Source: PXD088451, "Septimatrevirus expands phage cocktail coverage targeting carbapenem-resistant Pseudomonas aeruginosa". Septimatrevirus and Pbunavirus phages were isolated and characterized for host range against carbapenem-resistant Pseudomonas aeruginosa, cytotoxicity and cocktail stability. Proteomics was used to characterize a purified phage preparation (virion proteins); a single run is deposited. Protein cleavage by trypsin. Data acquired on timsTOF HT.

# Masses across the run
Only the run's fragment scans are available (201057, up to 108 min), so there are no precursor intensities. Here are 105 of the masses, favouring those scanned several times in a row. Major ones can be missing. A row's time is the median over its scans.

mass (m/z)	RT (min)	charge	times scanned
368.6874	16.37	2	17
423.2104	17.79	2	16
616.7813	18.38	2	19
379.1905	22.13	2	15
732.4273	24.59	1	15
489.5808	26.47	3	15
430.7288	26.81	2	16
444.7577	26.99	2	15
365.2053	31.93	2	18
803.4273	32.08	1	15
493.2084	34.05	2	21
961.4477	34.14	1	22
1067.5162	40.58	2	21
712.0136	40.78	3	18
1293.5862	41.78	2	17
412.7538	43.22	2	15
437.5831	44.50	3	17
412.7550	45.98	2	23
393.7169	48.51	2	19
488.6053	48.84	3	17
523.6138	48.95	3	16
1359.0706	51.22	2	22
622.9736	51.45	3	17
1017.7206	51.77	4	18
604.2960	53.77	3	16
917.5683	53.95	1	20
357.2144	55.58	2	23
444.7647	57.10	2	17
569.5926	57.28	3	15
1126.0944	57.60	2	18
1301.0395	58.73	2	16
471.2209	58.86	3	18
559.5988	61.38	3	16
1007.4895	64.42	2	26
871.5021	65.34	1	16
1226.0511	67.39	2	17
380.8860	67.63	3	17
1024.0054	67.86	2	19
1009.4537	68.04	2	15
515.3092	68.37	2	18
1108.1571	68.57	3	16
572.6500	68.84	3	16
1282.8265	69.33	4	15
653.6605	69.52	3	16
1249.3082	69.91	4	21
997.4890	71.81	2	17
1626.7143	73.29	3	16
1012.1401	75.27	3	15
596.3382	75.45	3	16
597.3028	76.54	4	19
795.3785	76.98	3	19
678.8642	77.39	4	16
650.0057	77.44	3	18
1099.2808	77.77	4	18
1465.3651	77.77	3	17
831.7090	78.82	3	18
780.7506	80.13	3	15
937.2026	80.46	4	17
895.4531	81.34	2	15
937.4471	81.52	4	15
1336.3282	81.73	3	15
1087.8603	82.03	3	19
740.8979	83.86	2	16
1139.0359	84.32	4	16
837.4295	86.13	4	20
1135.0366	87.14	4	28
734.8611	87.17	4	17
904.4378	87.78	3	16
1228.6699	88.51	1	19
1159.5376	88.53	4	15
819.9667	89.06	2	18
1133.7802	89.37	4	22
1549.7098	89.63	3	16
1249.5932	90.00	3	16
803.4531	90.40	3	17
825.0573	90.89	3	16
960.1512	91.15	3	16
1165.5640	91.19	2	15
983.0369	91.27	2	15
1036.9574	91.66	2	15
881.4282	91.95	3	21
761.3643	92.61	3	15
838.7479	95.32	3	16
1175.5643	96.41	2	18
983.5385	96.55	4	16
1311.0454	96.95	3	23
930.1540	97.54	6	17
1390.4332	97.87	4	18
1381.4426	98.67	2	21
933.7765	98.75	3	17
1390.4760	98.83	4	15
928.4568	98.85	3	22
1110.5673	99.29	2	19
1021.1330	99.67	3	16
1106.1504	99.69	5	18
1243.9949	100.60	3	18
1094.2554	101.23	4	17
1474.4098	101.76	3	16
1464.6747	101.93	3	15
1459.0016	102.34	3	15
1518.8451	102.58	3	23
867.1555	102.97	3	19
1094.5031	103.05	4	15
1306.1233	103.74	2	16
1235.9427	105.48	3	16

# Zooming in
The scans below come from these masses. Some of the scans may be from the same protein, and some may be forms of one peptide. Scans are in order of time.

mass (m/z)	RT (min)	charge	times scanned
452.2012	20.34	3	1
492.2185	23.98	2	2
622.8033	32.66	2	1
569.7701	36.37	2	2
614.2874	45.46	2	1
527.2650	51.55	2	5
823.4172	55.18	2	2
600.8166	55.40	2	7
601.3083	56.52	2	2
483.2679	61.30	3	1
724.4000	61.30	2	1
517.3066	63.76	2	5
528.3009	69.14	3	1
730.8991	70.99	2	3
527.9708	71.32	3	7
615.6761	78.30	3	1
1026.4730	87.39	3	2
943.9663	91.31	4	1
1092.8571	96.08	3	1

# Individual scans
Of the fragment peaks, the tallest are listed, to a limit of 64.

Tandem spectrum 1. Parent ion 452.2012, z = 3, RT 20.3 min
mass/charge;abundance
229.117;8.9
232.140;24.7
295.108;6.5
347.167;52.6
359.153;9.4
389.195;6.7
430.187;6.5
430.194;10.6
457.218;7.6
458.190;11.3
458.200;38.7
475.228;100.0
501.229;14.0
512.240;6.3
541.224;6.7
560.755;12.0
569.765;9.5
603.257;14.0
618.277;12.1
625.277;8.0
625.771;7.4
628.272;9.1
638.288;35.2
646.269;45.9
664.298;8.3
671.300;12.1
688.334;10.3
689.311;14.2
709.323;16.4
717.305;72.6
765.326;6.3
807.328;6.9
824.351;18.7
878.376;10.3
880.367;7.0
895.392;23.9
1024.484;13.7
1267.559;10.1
Identified fragments: y2 232.14, y3 347.17, b7^2+ 359.15, int DKAD 430.19, y4-H2O 457.22, y4-NH3 458.20, y4 475.23, y9^2+ 512.24, y10-H2O^2+ 560.76, y10^2+ 569.77, y11-H2O^2+ 625.28, y11-NH3^2+ 625.77, y5 638.29, b6 646.27, a7 689.31, y6 709.32, b7 717.31, y7-NH3 807.33, y7 824.35, y8-NH3 878.38, b8 880.37, y8 895.39, y11 1267.56
Candidate: SEDKADAYQDGR - confident

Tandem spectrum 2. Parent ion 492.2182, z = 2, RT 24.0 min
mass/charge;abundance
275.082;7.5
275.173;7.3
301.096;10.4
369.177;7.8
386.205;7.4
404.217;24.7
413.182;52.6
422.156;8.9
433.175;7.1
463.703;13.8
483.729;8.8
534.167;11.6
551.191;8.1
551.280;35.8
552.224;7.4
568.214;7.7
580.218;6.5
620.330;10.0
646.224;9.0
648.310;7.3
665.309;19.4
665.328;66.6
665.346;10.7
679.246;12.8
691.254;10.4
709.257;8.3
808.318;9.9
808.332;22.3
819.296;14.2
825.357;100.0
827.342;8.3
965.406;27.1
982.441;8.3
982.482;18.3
Identified fragments: int C[Carbamidomethyl]N 275.08, y2 275.17, b3-H2O 301.10, y3-H2O 386.21, y3 404.22, y6^2+ 413.18, y7^2+ 463.70, int C[Carbamidomethyl]NFE 551.19, y4 551.28, a5 552.22, b5 580.22, y5-NH3 648.31, y5 665.33, b6-H2O 691.25, b6 709.26, y6-NH3 808.33, b7-H2O 819.30, y6 825.36
Candidate: GTC[Carbamidomethyl]NFEQK - confident

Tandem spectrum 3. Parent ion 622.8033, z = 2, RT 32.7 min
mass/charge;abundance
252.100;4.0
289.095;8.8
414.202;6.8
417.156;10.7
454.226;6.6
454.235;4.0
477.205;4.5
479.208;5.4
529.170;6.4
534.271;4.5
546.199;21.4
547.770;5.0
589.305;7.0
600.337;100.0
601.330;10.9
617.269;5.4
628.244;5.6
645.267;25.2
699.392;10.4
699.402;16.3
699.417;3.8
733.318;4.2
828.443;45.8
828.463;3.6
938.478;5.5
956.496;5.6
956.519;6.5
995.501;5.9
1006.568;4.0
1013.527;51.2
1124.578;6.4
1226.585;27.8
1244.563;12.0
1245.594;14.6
Identified fragments: b3 289.10, int GQEV 414.20, b4 417.16, b5-NH3 529.17, y10-NH3^2+ 534.27, b5 546.20, y5 600.34, a6 617.27, b6-NH3 628.24, b6 645.27, y6 699.40, y7 828.44, y9 1013.53
Candidate: C[Carbamidomethyl]AGQEVPQEVK - confident

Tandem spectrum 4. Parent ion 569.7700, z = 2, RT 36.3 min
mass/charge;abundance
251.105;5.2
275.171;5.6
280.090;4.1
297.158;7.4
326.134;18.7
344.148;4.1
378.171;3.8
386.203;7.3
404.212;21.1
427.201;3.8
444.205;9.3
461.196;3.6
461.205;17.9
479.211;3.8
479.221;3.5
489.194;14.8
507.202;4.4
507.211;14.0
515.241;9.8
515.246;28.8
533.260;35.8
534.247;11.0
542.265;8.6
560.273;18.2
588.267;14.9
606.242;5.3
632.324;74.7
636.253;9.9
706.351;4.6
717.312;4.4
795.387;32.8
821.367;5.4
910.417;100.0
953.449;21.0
Identified fragments: y3 275.17, b3-H2O 326.13, b3 344.15, y4-H2O 386.20, y4 404.21, a4 479.21, b4-H2O 489.19, b4 507.21, y5-H2O 515.25, y5 533.26, b5-H2O 588.27, y6 632.32, b6-H2O 717.31, y7 795.39, y8 910.42
Candidate: EVDYVEEGKA - confident

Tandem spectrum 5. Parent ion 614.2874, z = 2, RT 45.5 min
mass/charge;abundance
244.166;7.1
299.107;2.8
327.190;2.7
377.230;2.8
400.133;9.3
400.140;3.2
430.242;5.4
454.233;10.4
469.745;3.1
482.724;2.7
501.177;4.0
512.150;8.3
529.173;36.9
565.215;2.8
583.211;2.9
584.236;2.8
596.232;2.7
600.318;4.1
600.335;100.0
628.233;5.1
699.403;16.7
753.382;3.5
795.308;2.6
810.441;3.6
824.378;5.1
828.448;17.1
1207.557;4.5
Identified fragments: b4 400.13, int EVPQ 454.23, a5 501.18, b5-NH3 512.15, b5 529.17, y5 600.34, b6 628.23, y6 699.40, y7-H2O 810.44, y7 828.45
Candidate: C[Carbamidomethyl]AGQ[Ammonia-loss]EVPQEVK - tentative

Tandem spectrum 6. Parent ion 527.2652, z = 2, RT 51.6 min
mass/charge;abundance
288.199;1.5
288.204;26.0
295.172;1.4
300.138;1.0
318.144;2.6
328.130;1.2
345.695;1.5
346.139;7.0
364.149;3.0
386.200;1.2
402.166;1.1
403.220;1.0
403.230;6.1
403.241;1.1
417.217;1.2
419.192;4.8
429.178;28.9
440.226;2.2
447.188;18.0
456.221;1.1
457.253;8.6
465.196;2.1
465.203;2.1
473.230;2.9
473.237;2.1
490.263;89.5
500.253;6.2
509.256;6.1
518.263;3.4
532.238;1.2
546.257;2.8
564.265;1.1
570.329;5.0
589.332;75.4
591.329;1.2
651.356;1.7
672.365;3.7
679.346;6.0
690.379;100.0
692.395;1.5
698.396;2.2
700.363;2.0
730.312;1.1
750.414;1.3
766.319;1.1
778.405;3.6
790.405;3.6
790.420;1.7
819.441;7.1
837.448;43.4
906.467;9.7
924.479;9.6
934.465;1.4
Identified fragments: y2 288.20, y5^2+ 295.17, y6^2+ 345.70, b3-H2O 346.14, b3 364.15, y3-NH3 386.20, y3 403.23, b4-H2O 447.19, b4 465.20, y4-NH3 473.24, y4 490.26, precursor-H2O^2+ 518.26, b5-H2O 546.26, b5 564.27, y5 589.33, y6-H2O 672.37, y6 690.38, b7 766.32, y7-H2O 819.44, y7 837.45, y8-H2O 906.47, y8 924.48
Candidate: ESFTVSDIR - confident

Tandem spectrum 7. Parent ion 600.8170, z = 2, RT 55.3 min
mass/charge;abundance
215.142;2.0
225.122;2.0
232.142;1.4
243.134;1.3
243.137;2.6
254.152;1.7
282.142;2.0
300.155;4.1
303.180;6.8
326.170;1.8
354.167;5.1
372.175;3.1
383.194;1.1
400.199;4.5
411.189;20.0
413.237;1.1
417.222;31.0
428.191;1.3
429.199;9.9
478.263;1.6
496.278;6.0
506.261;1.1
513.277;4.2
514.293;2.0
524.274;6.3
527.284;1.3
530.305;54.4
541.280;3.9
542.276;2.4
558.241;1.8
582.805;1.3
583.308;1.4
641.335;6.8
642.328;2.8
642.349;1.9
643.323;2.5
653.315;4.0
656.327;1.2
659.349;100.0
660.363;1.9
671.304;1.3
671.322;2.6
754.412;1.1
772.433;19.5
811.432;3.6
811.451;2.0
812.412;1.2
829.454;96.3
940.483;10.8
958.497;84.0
Identified fragments: a2 215.14, b2-H2O 225.12, y2 232.14, b2 243.13, int IEG 300.16, y3 303.18, b3-H2O 354.17, b3 372.18, y4-NH3 400.20, b4-H2O 411.19, int IEGL 413.24, y4 417.22, b4 429.20, y5-NH3 513.28, b5-H2O 524.27, y10-H2O^2+ 527.28, y5 530.31, y6-H2O 641.34, y6-NH3 642.33, b6-H2O 653.32, y6 659.35, b6 671.32, y7 772.43, y8-H2O 811.45, y8 829.45, y9-H2O 940.48, y9 958.50
Candidate: EIEGLELNAGR - confident

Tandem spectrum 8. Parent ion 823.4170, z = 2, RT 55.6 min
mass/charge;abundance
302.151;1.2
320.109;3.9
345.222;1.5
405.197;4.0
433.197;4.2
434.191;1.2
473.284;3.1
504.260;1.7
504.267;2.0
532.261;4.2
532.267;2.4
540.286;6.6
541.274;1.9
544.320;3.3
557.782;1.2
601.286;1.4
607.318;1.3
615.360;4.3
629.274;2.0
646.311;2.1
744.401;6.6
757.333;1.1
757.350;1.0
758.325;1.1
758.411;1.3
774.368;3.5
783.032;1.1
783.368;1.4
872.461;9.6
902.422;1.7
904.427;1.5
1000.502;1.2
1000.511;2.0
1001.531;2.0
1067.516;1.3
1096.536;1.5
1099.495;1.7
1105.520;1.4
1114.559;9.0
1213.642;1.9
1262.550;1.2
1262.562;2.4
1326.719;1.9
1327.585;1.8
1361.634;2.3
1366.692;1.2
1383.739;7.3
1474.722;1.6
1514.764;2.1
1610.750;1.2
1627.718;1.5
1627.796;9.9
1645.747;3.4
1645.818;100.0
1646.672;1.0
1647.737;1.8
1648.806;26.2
Identified fragments: int MGL 302.15, b3 320.11, y3 345.22, a4 405.20, b4 433.20, y4 473.28, a5 504.27, b5 532.26, y5 544.32, y10^2+ 557.78, y11^2+ 607.32, y6 615.36, b6-NH3 629.27, b6 646.31, y7 744.40, b7-NH3 757.33, b7 774.37, y8 872.46, b8 902.42, y9 1000.51, y10-H2O 1096.54, y10 1114.56, y11 1213.64, y12 1326.72, y13-NH3 1366.69, y13 1383.74, y14 1514.76, precursor 1645.82
Candidate: MMGLVNQQEAAQAVR - confident

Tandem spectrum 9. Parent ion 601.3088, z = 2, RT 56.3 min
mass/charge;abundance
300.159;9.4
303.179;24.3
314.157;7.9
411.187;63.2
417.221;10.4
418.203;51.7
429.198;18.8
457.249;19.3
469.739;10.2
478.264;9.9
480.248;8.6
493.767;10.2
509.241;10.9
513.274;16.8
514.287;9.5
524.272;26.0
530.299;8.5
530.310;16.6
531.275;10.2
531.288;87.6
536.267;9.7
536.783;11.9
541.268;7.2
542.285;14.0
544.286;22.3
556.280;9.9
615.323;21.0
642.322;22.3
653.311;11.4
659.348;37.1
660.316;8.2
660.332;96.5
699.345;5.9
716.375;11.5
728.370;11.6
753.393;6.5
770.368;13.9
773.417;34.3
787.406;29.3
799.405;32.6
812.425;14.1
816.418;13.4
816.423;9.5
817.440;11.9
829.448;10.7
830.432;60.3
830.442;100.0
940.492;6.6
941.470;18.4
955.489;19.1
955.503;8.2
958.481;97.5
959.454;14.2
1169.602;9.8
Relative to scan 7, this peptide measures about 0.98 Da heavier. The peaks in common include that scan's b4 and y3. Shifted by that mass: scan 7's y4 to 418.20, y5 to 531.29, y6 to 660.33, y7 to 773.42, y8 to 830.43.
Identified fragments: y3 303.18, b4-H2O 411.19, y4 418.20, b4 429.20, y9^2+ 480.25, a5 514.29, b5-H2O 524.27, y5 531.29, y10^2+ 536.78, b5 542.29, y6-H2O 642.32, b6-H2O 653.31, y6 660.33, y7 773.42, y8-H2O 812.43, y8 830.43, y9-H2O 941.47
Candidate: EIEGLELN[Deamidated]AGR - confident

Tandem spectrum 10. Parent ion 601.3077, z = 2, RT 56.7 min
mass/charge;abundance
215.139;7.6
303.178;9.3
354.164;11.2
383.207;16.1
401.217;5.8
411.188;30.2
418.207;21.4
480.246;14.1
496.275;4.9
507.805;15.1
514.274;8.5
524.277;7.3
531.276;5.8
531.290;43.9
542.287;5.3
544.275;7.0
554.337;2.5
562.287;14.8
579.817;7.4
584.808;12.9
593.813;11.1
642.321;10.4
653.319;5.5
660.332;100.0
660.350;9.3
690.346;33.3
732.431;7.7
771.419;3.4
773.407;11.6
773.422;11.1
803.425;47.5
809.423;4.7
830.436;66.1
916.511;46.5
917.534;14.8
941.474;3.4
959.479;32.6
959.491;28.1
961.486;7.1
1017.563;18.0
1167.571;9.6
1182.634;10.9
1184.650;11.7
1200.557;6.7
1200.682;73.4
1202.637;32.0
Same precursor as scan 9 and at about the same time. Shared peaks include that scan's b5, y3, y4, y5, y6, y7, y8 and y9^2+.
Identified fragments: a2 215.14, y3 303.18, b3-H2O 354.16, b4-H2O 411.19, y4 418.21, y9^2+ 480.25, b5-H2O 524.28, y5 531.29, b5 542.29, y6-H2O 642.32, b6-H2O 653.32, y6 660.33, y7 773.42, y8 830.44, y9-H2O 941.47, y9 959.48
Candidate: EIEGLELN[Deamidated]AGR - confident

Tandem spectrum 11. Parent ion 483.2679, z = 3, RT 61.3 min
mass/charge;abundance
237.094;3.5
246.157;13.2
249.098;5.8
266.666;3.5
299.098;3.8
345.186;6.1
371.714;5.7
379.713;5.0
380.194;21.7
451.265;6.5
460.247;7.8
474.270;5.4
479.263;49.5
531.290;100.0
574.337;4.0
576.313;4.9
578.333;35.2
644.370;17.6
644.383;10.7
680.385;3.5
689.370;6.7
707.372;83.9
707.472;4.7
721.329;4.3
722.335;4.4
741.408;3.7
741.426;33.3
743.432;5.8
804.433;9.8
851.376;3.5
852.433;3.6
Identified fragments: y2 246.16, b2-H2O 249.10, b6-H2O^2+ 345.19, b3 380.19, a4 451.27, y4 474.27, b4 479.26, y5 531.29, b5 578.33, y6 644.37, b6-H2O 689.37, b6 707.37, y7 741.43, b7 804.43
Candidate: EHLVVEPIGLDAR - confident

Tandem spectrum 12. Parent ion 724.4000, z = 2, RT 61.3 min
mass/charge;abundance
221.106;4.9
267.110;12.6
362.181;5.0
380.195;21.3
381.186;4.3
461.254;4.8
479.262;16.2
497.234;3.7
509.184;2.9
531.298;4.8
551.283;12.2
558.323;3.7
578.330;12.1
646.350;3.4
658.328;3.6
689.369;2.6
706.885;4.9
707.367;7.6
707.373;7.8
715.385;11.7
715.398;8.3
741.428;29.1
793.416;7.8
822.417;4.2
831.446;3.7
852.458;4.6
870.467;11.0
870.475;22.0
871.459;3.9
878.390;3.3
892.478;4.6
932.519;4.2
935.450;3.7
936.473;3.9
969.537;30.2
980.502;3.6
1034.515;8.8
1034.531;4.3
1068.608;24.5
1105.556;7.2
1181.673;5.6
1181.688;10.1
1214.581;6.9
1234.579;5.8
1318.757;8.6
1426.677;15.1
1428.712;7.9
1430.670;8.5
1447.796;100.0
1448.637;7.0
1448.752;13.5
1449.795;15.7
The same neutral mass as scan 11, in a different charge state and at about the same time. Shared peaks include scan 11's b3, b4, b5, b6, y5 and y7.
Identified fragments: b2 267.11, b3-H2O 362.18, b3 380.20, b4-H2O 461.25, b4 479.26, y5 531.30, b5 578.33, b6-H2O 689.37, b6 707.37, precursor-H2O^2+ 715.40, y7 741.43, y8-H2O 852.46, y8 870.47, y9 969.54, y10 1068.61, y11 1181.69, y12 1318.76, precursor 1447.80
Candidate: EHLVVEPIGLDAR - confident

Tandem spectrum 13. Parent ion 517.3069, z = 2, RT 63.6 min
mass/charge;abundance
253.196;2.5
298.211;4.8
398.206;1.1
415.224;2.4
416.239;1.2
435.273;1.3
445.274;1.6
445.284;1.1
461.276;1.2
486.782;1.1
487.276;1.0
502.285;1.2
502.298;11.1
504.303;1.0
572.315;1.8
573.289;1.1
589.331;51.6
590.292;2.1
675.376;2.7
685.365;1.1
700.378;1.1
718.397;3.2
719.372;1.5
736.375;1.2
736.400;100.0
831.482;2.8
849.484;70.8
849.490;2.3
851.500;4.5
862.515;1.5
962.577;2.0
Identified fragments: b3 298.21, y8-H2O^2+ 416.24, y4 445.27, b4 445.28, int LLFS 461.28, y5 502.30, y6-NH3 572.32, b6 589.33, b7-NH3 700.38, y7-H2O 718.40, y7-NH3 719.37, y7 736.40, y8-H2O 831.48, y8 849.48, y9 962.58
Candidate: ALLFSGQGLK - confident

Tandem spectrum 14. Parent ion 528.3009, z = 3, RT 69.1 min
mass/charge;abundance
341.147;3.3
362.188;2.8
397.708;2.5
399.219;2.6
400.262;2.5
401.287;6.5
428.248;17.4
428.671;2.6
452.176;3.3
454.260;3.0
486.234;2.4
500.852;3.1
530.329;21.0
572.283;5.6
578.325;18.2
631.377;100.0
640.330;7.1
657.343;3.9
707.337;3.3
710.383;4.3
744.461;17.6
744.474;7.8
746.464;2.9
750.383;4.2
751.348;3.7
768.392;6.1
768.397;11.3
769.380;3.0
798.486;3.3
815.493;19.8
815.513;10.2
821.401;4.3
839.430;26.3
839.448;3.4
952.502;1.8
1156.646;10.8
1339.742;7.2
Identified fragments: int PN[Deamidated]Q 341.15, y3 401.29, b4 428.25, y4 530.33, y10^2+ 578.33, y5 631.38, b6 640.33, y6 744.46, b7-H2O 750.38, b7-NH3 751.35, b7 768.39, y7-NH3 798.49, y7 815.49, b8-H2O 821.40, b8 839.43, b9 952.50
Candidate: GKLEPN[Deamidated]QAITELLR - fairly confident

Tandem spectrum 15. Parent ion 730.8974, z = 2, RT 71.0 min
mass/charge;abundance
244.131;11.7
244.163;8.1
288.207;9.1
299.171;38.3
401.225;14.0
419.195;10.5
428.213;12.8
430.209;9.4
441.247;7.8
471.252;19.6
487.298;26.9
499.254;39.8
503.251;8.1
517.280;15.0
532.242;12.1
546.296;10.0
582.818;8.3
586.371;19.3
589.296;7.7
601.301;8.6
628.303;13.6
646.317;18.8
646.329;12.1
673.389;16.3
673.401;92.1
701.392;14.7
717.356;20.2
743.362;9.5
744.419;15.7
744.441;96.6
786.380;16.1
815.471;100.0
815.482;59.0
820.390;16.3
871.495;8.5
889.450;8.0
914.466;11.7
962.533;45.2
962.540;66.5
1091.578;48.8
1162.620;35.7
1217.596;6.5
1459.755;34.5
Identified fragments: y2 288.21, b3 299.17, int AEFA 419.20, int QVAE 428.21, y4 487.30, b5 499.25, y10^2+ 546.30, y5 586.37, b6-H2O 628.30, b6 646.32, y6 673.40, b7 717.36, y7 744.44, y8 815.47, y9 962.54, y10 1091.58, y11 1162.62
Candidate: AQVAEFAASVAQLR - confident

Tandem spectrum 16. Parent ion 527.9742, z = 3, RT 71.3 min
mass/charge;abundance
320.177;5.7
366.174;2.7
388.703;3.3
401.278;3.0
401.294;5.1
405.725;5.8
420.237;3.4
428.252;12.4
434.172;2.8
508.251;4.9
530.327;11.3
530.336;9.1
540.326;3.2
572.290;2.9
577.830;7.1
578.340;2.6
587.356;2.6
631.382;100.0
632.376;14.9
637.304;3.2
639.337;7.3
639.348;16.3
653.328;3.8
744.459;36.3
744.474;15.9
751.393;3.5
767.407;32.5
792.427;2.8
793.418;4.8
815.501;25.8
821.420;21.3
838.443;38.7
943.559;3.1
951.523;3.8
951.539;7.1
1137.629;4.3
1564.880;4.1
Against scan 14, the neutral mass is about 0.98 Da lighter. Recurring here: scan 14's b4, y3, y4, y5, y6 and y7. Shifted by that mass, divided by the ion's charge: scan 14's b6 to 639.35, b7 to 767.41, b8 to 838.44, b9 to 951.52, y10^2+ to 577.83.
Identified fragments: b6^2+ 320.18, y3 401.29, b4 428.25, y4 530.33, y10^2+ 577.83, y5 631.38, b12-NH3^2+ 639.34, b6 639.35, y6 744.46, b7 767.41, y7 815.50, b8-NH3 821.42, b8 838.44, y8 943.56, b9 951.52, y10-NH3 1137.63
Candidate: GKLEPNQAITELLR - confident

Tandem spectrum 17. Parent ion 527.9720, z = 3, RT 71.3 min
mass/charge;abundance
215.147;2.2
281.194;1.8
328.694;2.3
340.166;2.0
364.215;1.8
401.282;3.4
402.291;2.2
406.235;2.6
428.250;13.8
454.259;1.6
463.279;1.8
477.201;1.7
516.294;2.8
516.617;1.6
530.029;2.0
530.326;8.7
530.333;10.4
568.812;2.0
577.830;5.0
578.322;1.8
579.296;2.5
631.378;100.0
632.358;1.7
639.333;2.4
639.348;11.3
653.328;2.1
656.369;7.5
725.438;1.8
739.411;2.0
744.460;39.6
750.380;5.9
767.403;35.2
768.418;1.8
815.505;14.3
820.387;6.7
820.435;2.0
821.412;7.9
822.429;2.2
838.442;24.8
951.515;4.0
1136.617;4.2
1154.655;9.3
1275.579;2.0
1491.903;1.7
Same precursor as scan 16 and at about the same time. Shared peaks include that scan's b7, b8, b9, y4, y5, y6, y7 and y10^2+.
Identified fragments: b3-H2O 281.19, y3 401.28, b4 428.25, y8-H2O^2+ 463.28, y4 530.33, y10^2+ 577.83, y5 631.38, b12-NH3^2+ 639.33, b6 639.35, a7 739.41, y6 744.46, b7-NH3 750.38, b7 767.40, y7 815.51, b8-H2O 820.44, b8-NH3 821.41, b8 838.44, b9 951.52, y10 1154.66
Candidate: GKLEPNQAITELLR - confident

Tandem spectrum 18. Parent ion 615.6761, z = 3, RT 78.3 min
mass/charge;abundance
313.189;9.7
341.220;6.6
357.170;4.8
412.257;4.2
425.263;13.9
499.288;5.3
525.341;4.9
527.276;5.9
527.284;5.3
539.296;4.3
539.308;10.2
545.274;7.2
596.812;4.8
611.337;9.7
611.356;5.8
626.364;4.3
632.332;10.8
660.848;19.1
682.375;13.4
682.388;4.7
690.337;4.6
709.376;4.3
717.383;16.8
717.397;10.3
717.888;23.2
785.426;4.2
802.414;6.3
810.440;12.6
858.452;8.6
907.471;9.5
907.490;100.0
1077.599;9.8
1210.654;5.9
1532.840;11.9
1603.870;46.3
Identified fragments: b3 313.19, int AVLG 341.22, b4 412.26, y3 425.26, b5 525.34, y9^2+ 539.30, y10^2+ 596.81, y4 611.34, y11^2+ 632.33, y12^2+ 660.85, y5 682.38, y13^2+ 717.38, y13^2+ 13C 717.89, y6 810.44, y7 907.49, y9 1077.60, y14 1532.84, y15 1603.87
Candidate: LQAVLGADGLPQAWLHR - confident

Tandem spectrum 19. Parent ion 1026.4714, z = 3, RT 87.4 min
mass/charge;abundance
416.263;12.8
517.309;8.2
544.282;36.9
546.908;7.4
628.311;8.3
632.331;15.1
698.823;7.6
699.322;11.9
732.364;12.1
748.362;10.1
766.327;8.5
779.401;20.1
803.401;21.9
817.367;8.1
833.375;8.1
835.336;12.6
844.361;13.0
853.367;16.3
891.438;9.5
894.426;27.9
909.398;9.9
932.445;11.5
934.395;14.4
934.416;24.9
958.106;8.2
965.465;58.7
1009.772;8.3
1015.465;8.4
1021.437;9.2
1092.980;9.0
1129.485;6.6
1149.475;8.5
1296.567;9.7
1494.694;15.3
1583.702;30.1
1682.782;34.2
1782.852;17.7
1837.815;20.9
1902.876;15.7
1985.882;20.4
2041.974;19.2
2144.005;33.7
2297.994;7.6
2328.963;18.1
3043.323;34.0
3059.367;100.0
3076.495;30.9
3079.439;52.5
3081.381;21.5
Identified fragments: y4 416.26, y5 517.31, y6 632.33, y7 779.40, y15-NH3^2+ 833.38, b8 835.34, y16^2+ 891.44, y8 894.43, b9 934.40, y9 965.47, b10 1021.44, b11 1149.48, b12 1296.57, b14 1494.69, y14 1583.70, y15 1682.78, b17 1837.82, y19 2144.01
Candidate: TSTSVDEDVSQFVVDNNFQADFDTGALR - confident

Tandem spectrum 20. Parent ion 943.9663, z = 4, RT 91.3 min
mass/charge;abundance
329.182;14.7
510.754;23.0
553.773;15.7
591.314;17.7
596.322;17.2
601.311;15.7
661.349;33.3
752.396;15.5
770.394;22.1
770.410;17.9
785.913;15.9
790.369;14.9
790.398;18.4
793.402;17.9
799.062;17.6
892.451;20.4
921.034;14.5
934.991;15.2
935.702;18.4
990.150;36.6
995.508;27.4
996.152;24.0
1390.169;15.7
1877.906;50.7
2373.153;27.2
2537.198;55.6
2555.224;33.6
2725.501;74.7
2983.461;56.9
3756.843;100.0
Identified fragments: int LSQ 329.18, y11^2+ 553.77, y12-H2O^2+ 601.31, y7 661.35, b9-H2O 752.40, b9 770.41, y8 790.40, b11 995.51, b22-H2O 2373.15, b23-NH3 2537.20, b27 2983.46
Candidate: GPGSLSATVPQPVTYEWEKDFTYLSQTEAGDVTAK - tentative

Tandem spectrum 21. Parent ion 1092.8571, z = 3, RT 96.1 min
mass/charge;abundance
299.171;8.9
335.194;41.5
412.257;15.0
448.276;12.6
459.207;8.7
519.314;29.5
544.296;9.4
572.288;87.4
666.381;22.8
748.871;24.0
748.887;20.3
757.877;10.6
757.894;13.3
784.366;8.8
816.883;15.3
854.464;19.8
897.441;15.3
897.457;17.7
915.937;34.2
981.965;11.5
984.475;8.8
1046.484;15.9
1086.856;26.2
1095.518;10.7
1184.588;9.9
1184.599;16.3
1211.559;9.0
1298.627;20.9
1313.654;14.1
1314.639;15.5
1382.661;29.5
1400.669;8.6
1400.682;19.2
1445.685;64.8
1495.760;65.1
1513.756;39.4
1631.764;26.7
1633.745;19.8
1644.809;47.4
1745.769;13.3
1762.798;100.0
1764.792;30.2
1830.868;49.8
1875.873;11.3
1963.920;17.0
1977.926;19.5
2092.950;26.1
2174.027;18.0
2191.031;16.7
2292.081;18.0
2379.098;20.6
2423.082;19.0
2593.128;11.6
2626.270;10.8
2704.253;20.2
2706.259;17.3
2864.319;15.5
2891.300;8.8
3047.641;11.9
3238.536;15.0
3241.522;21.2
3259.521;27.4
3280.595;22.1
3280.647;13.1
Identified fragments: nothing assigned
Candidate: no peptide assigned

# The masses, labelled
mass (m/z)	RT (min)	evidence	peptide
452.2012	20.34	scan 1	SEDKADAYQDGR
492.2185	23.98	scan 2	GTC[Carbamidomethyl]NFEQK
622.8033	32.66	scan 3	C[Carbamidomethyl]AGQEVPQEVK
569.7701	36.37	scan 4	EVDYVEEGKA
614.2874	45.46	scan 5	C[Carbamidomethyl]AGQ[Ammonia-loss]EVPQEVK (only a guess)
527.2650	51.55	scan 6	ESFTVSDIR
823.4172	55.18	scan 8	MMGLVNQQEAAQAVR
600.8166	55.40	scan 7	EIEGLELNAGR
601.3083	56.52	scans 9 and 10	EIEGLELN[Deamidated]AGR
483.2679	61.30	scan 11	EHLVVEPIGLDAR
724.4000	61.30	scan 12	EHLVVEPIGLDAR
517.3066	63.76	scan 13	ALLFSGQGLK
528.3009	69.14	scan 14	GKLEPN[Deamidated]QAITELLR
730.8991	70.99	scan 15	AQVAEFAASVAQLR
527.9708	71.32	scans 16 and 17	GKLEPNQAITELLR
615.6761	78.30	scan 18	LQAVLGADGLPQAWLHR
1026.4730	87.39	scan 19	TSTSVDEDVSQFVVDNNFQADFDTGALR
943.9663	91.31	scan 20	GPGSLSATVPQPVTYEWEKDFTYLSQTEAGDVTAK (uncertain)
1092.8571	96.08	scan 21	not assigned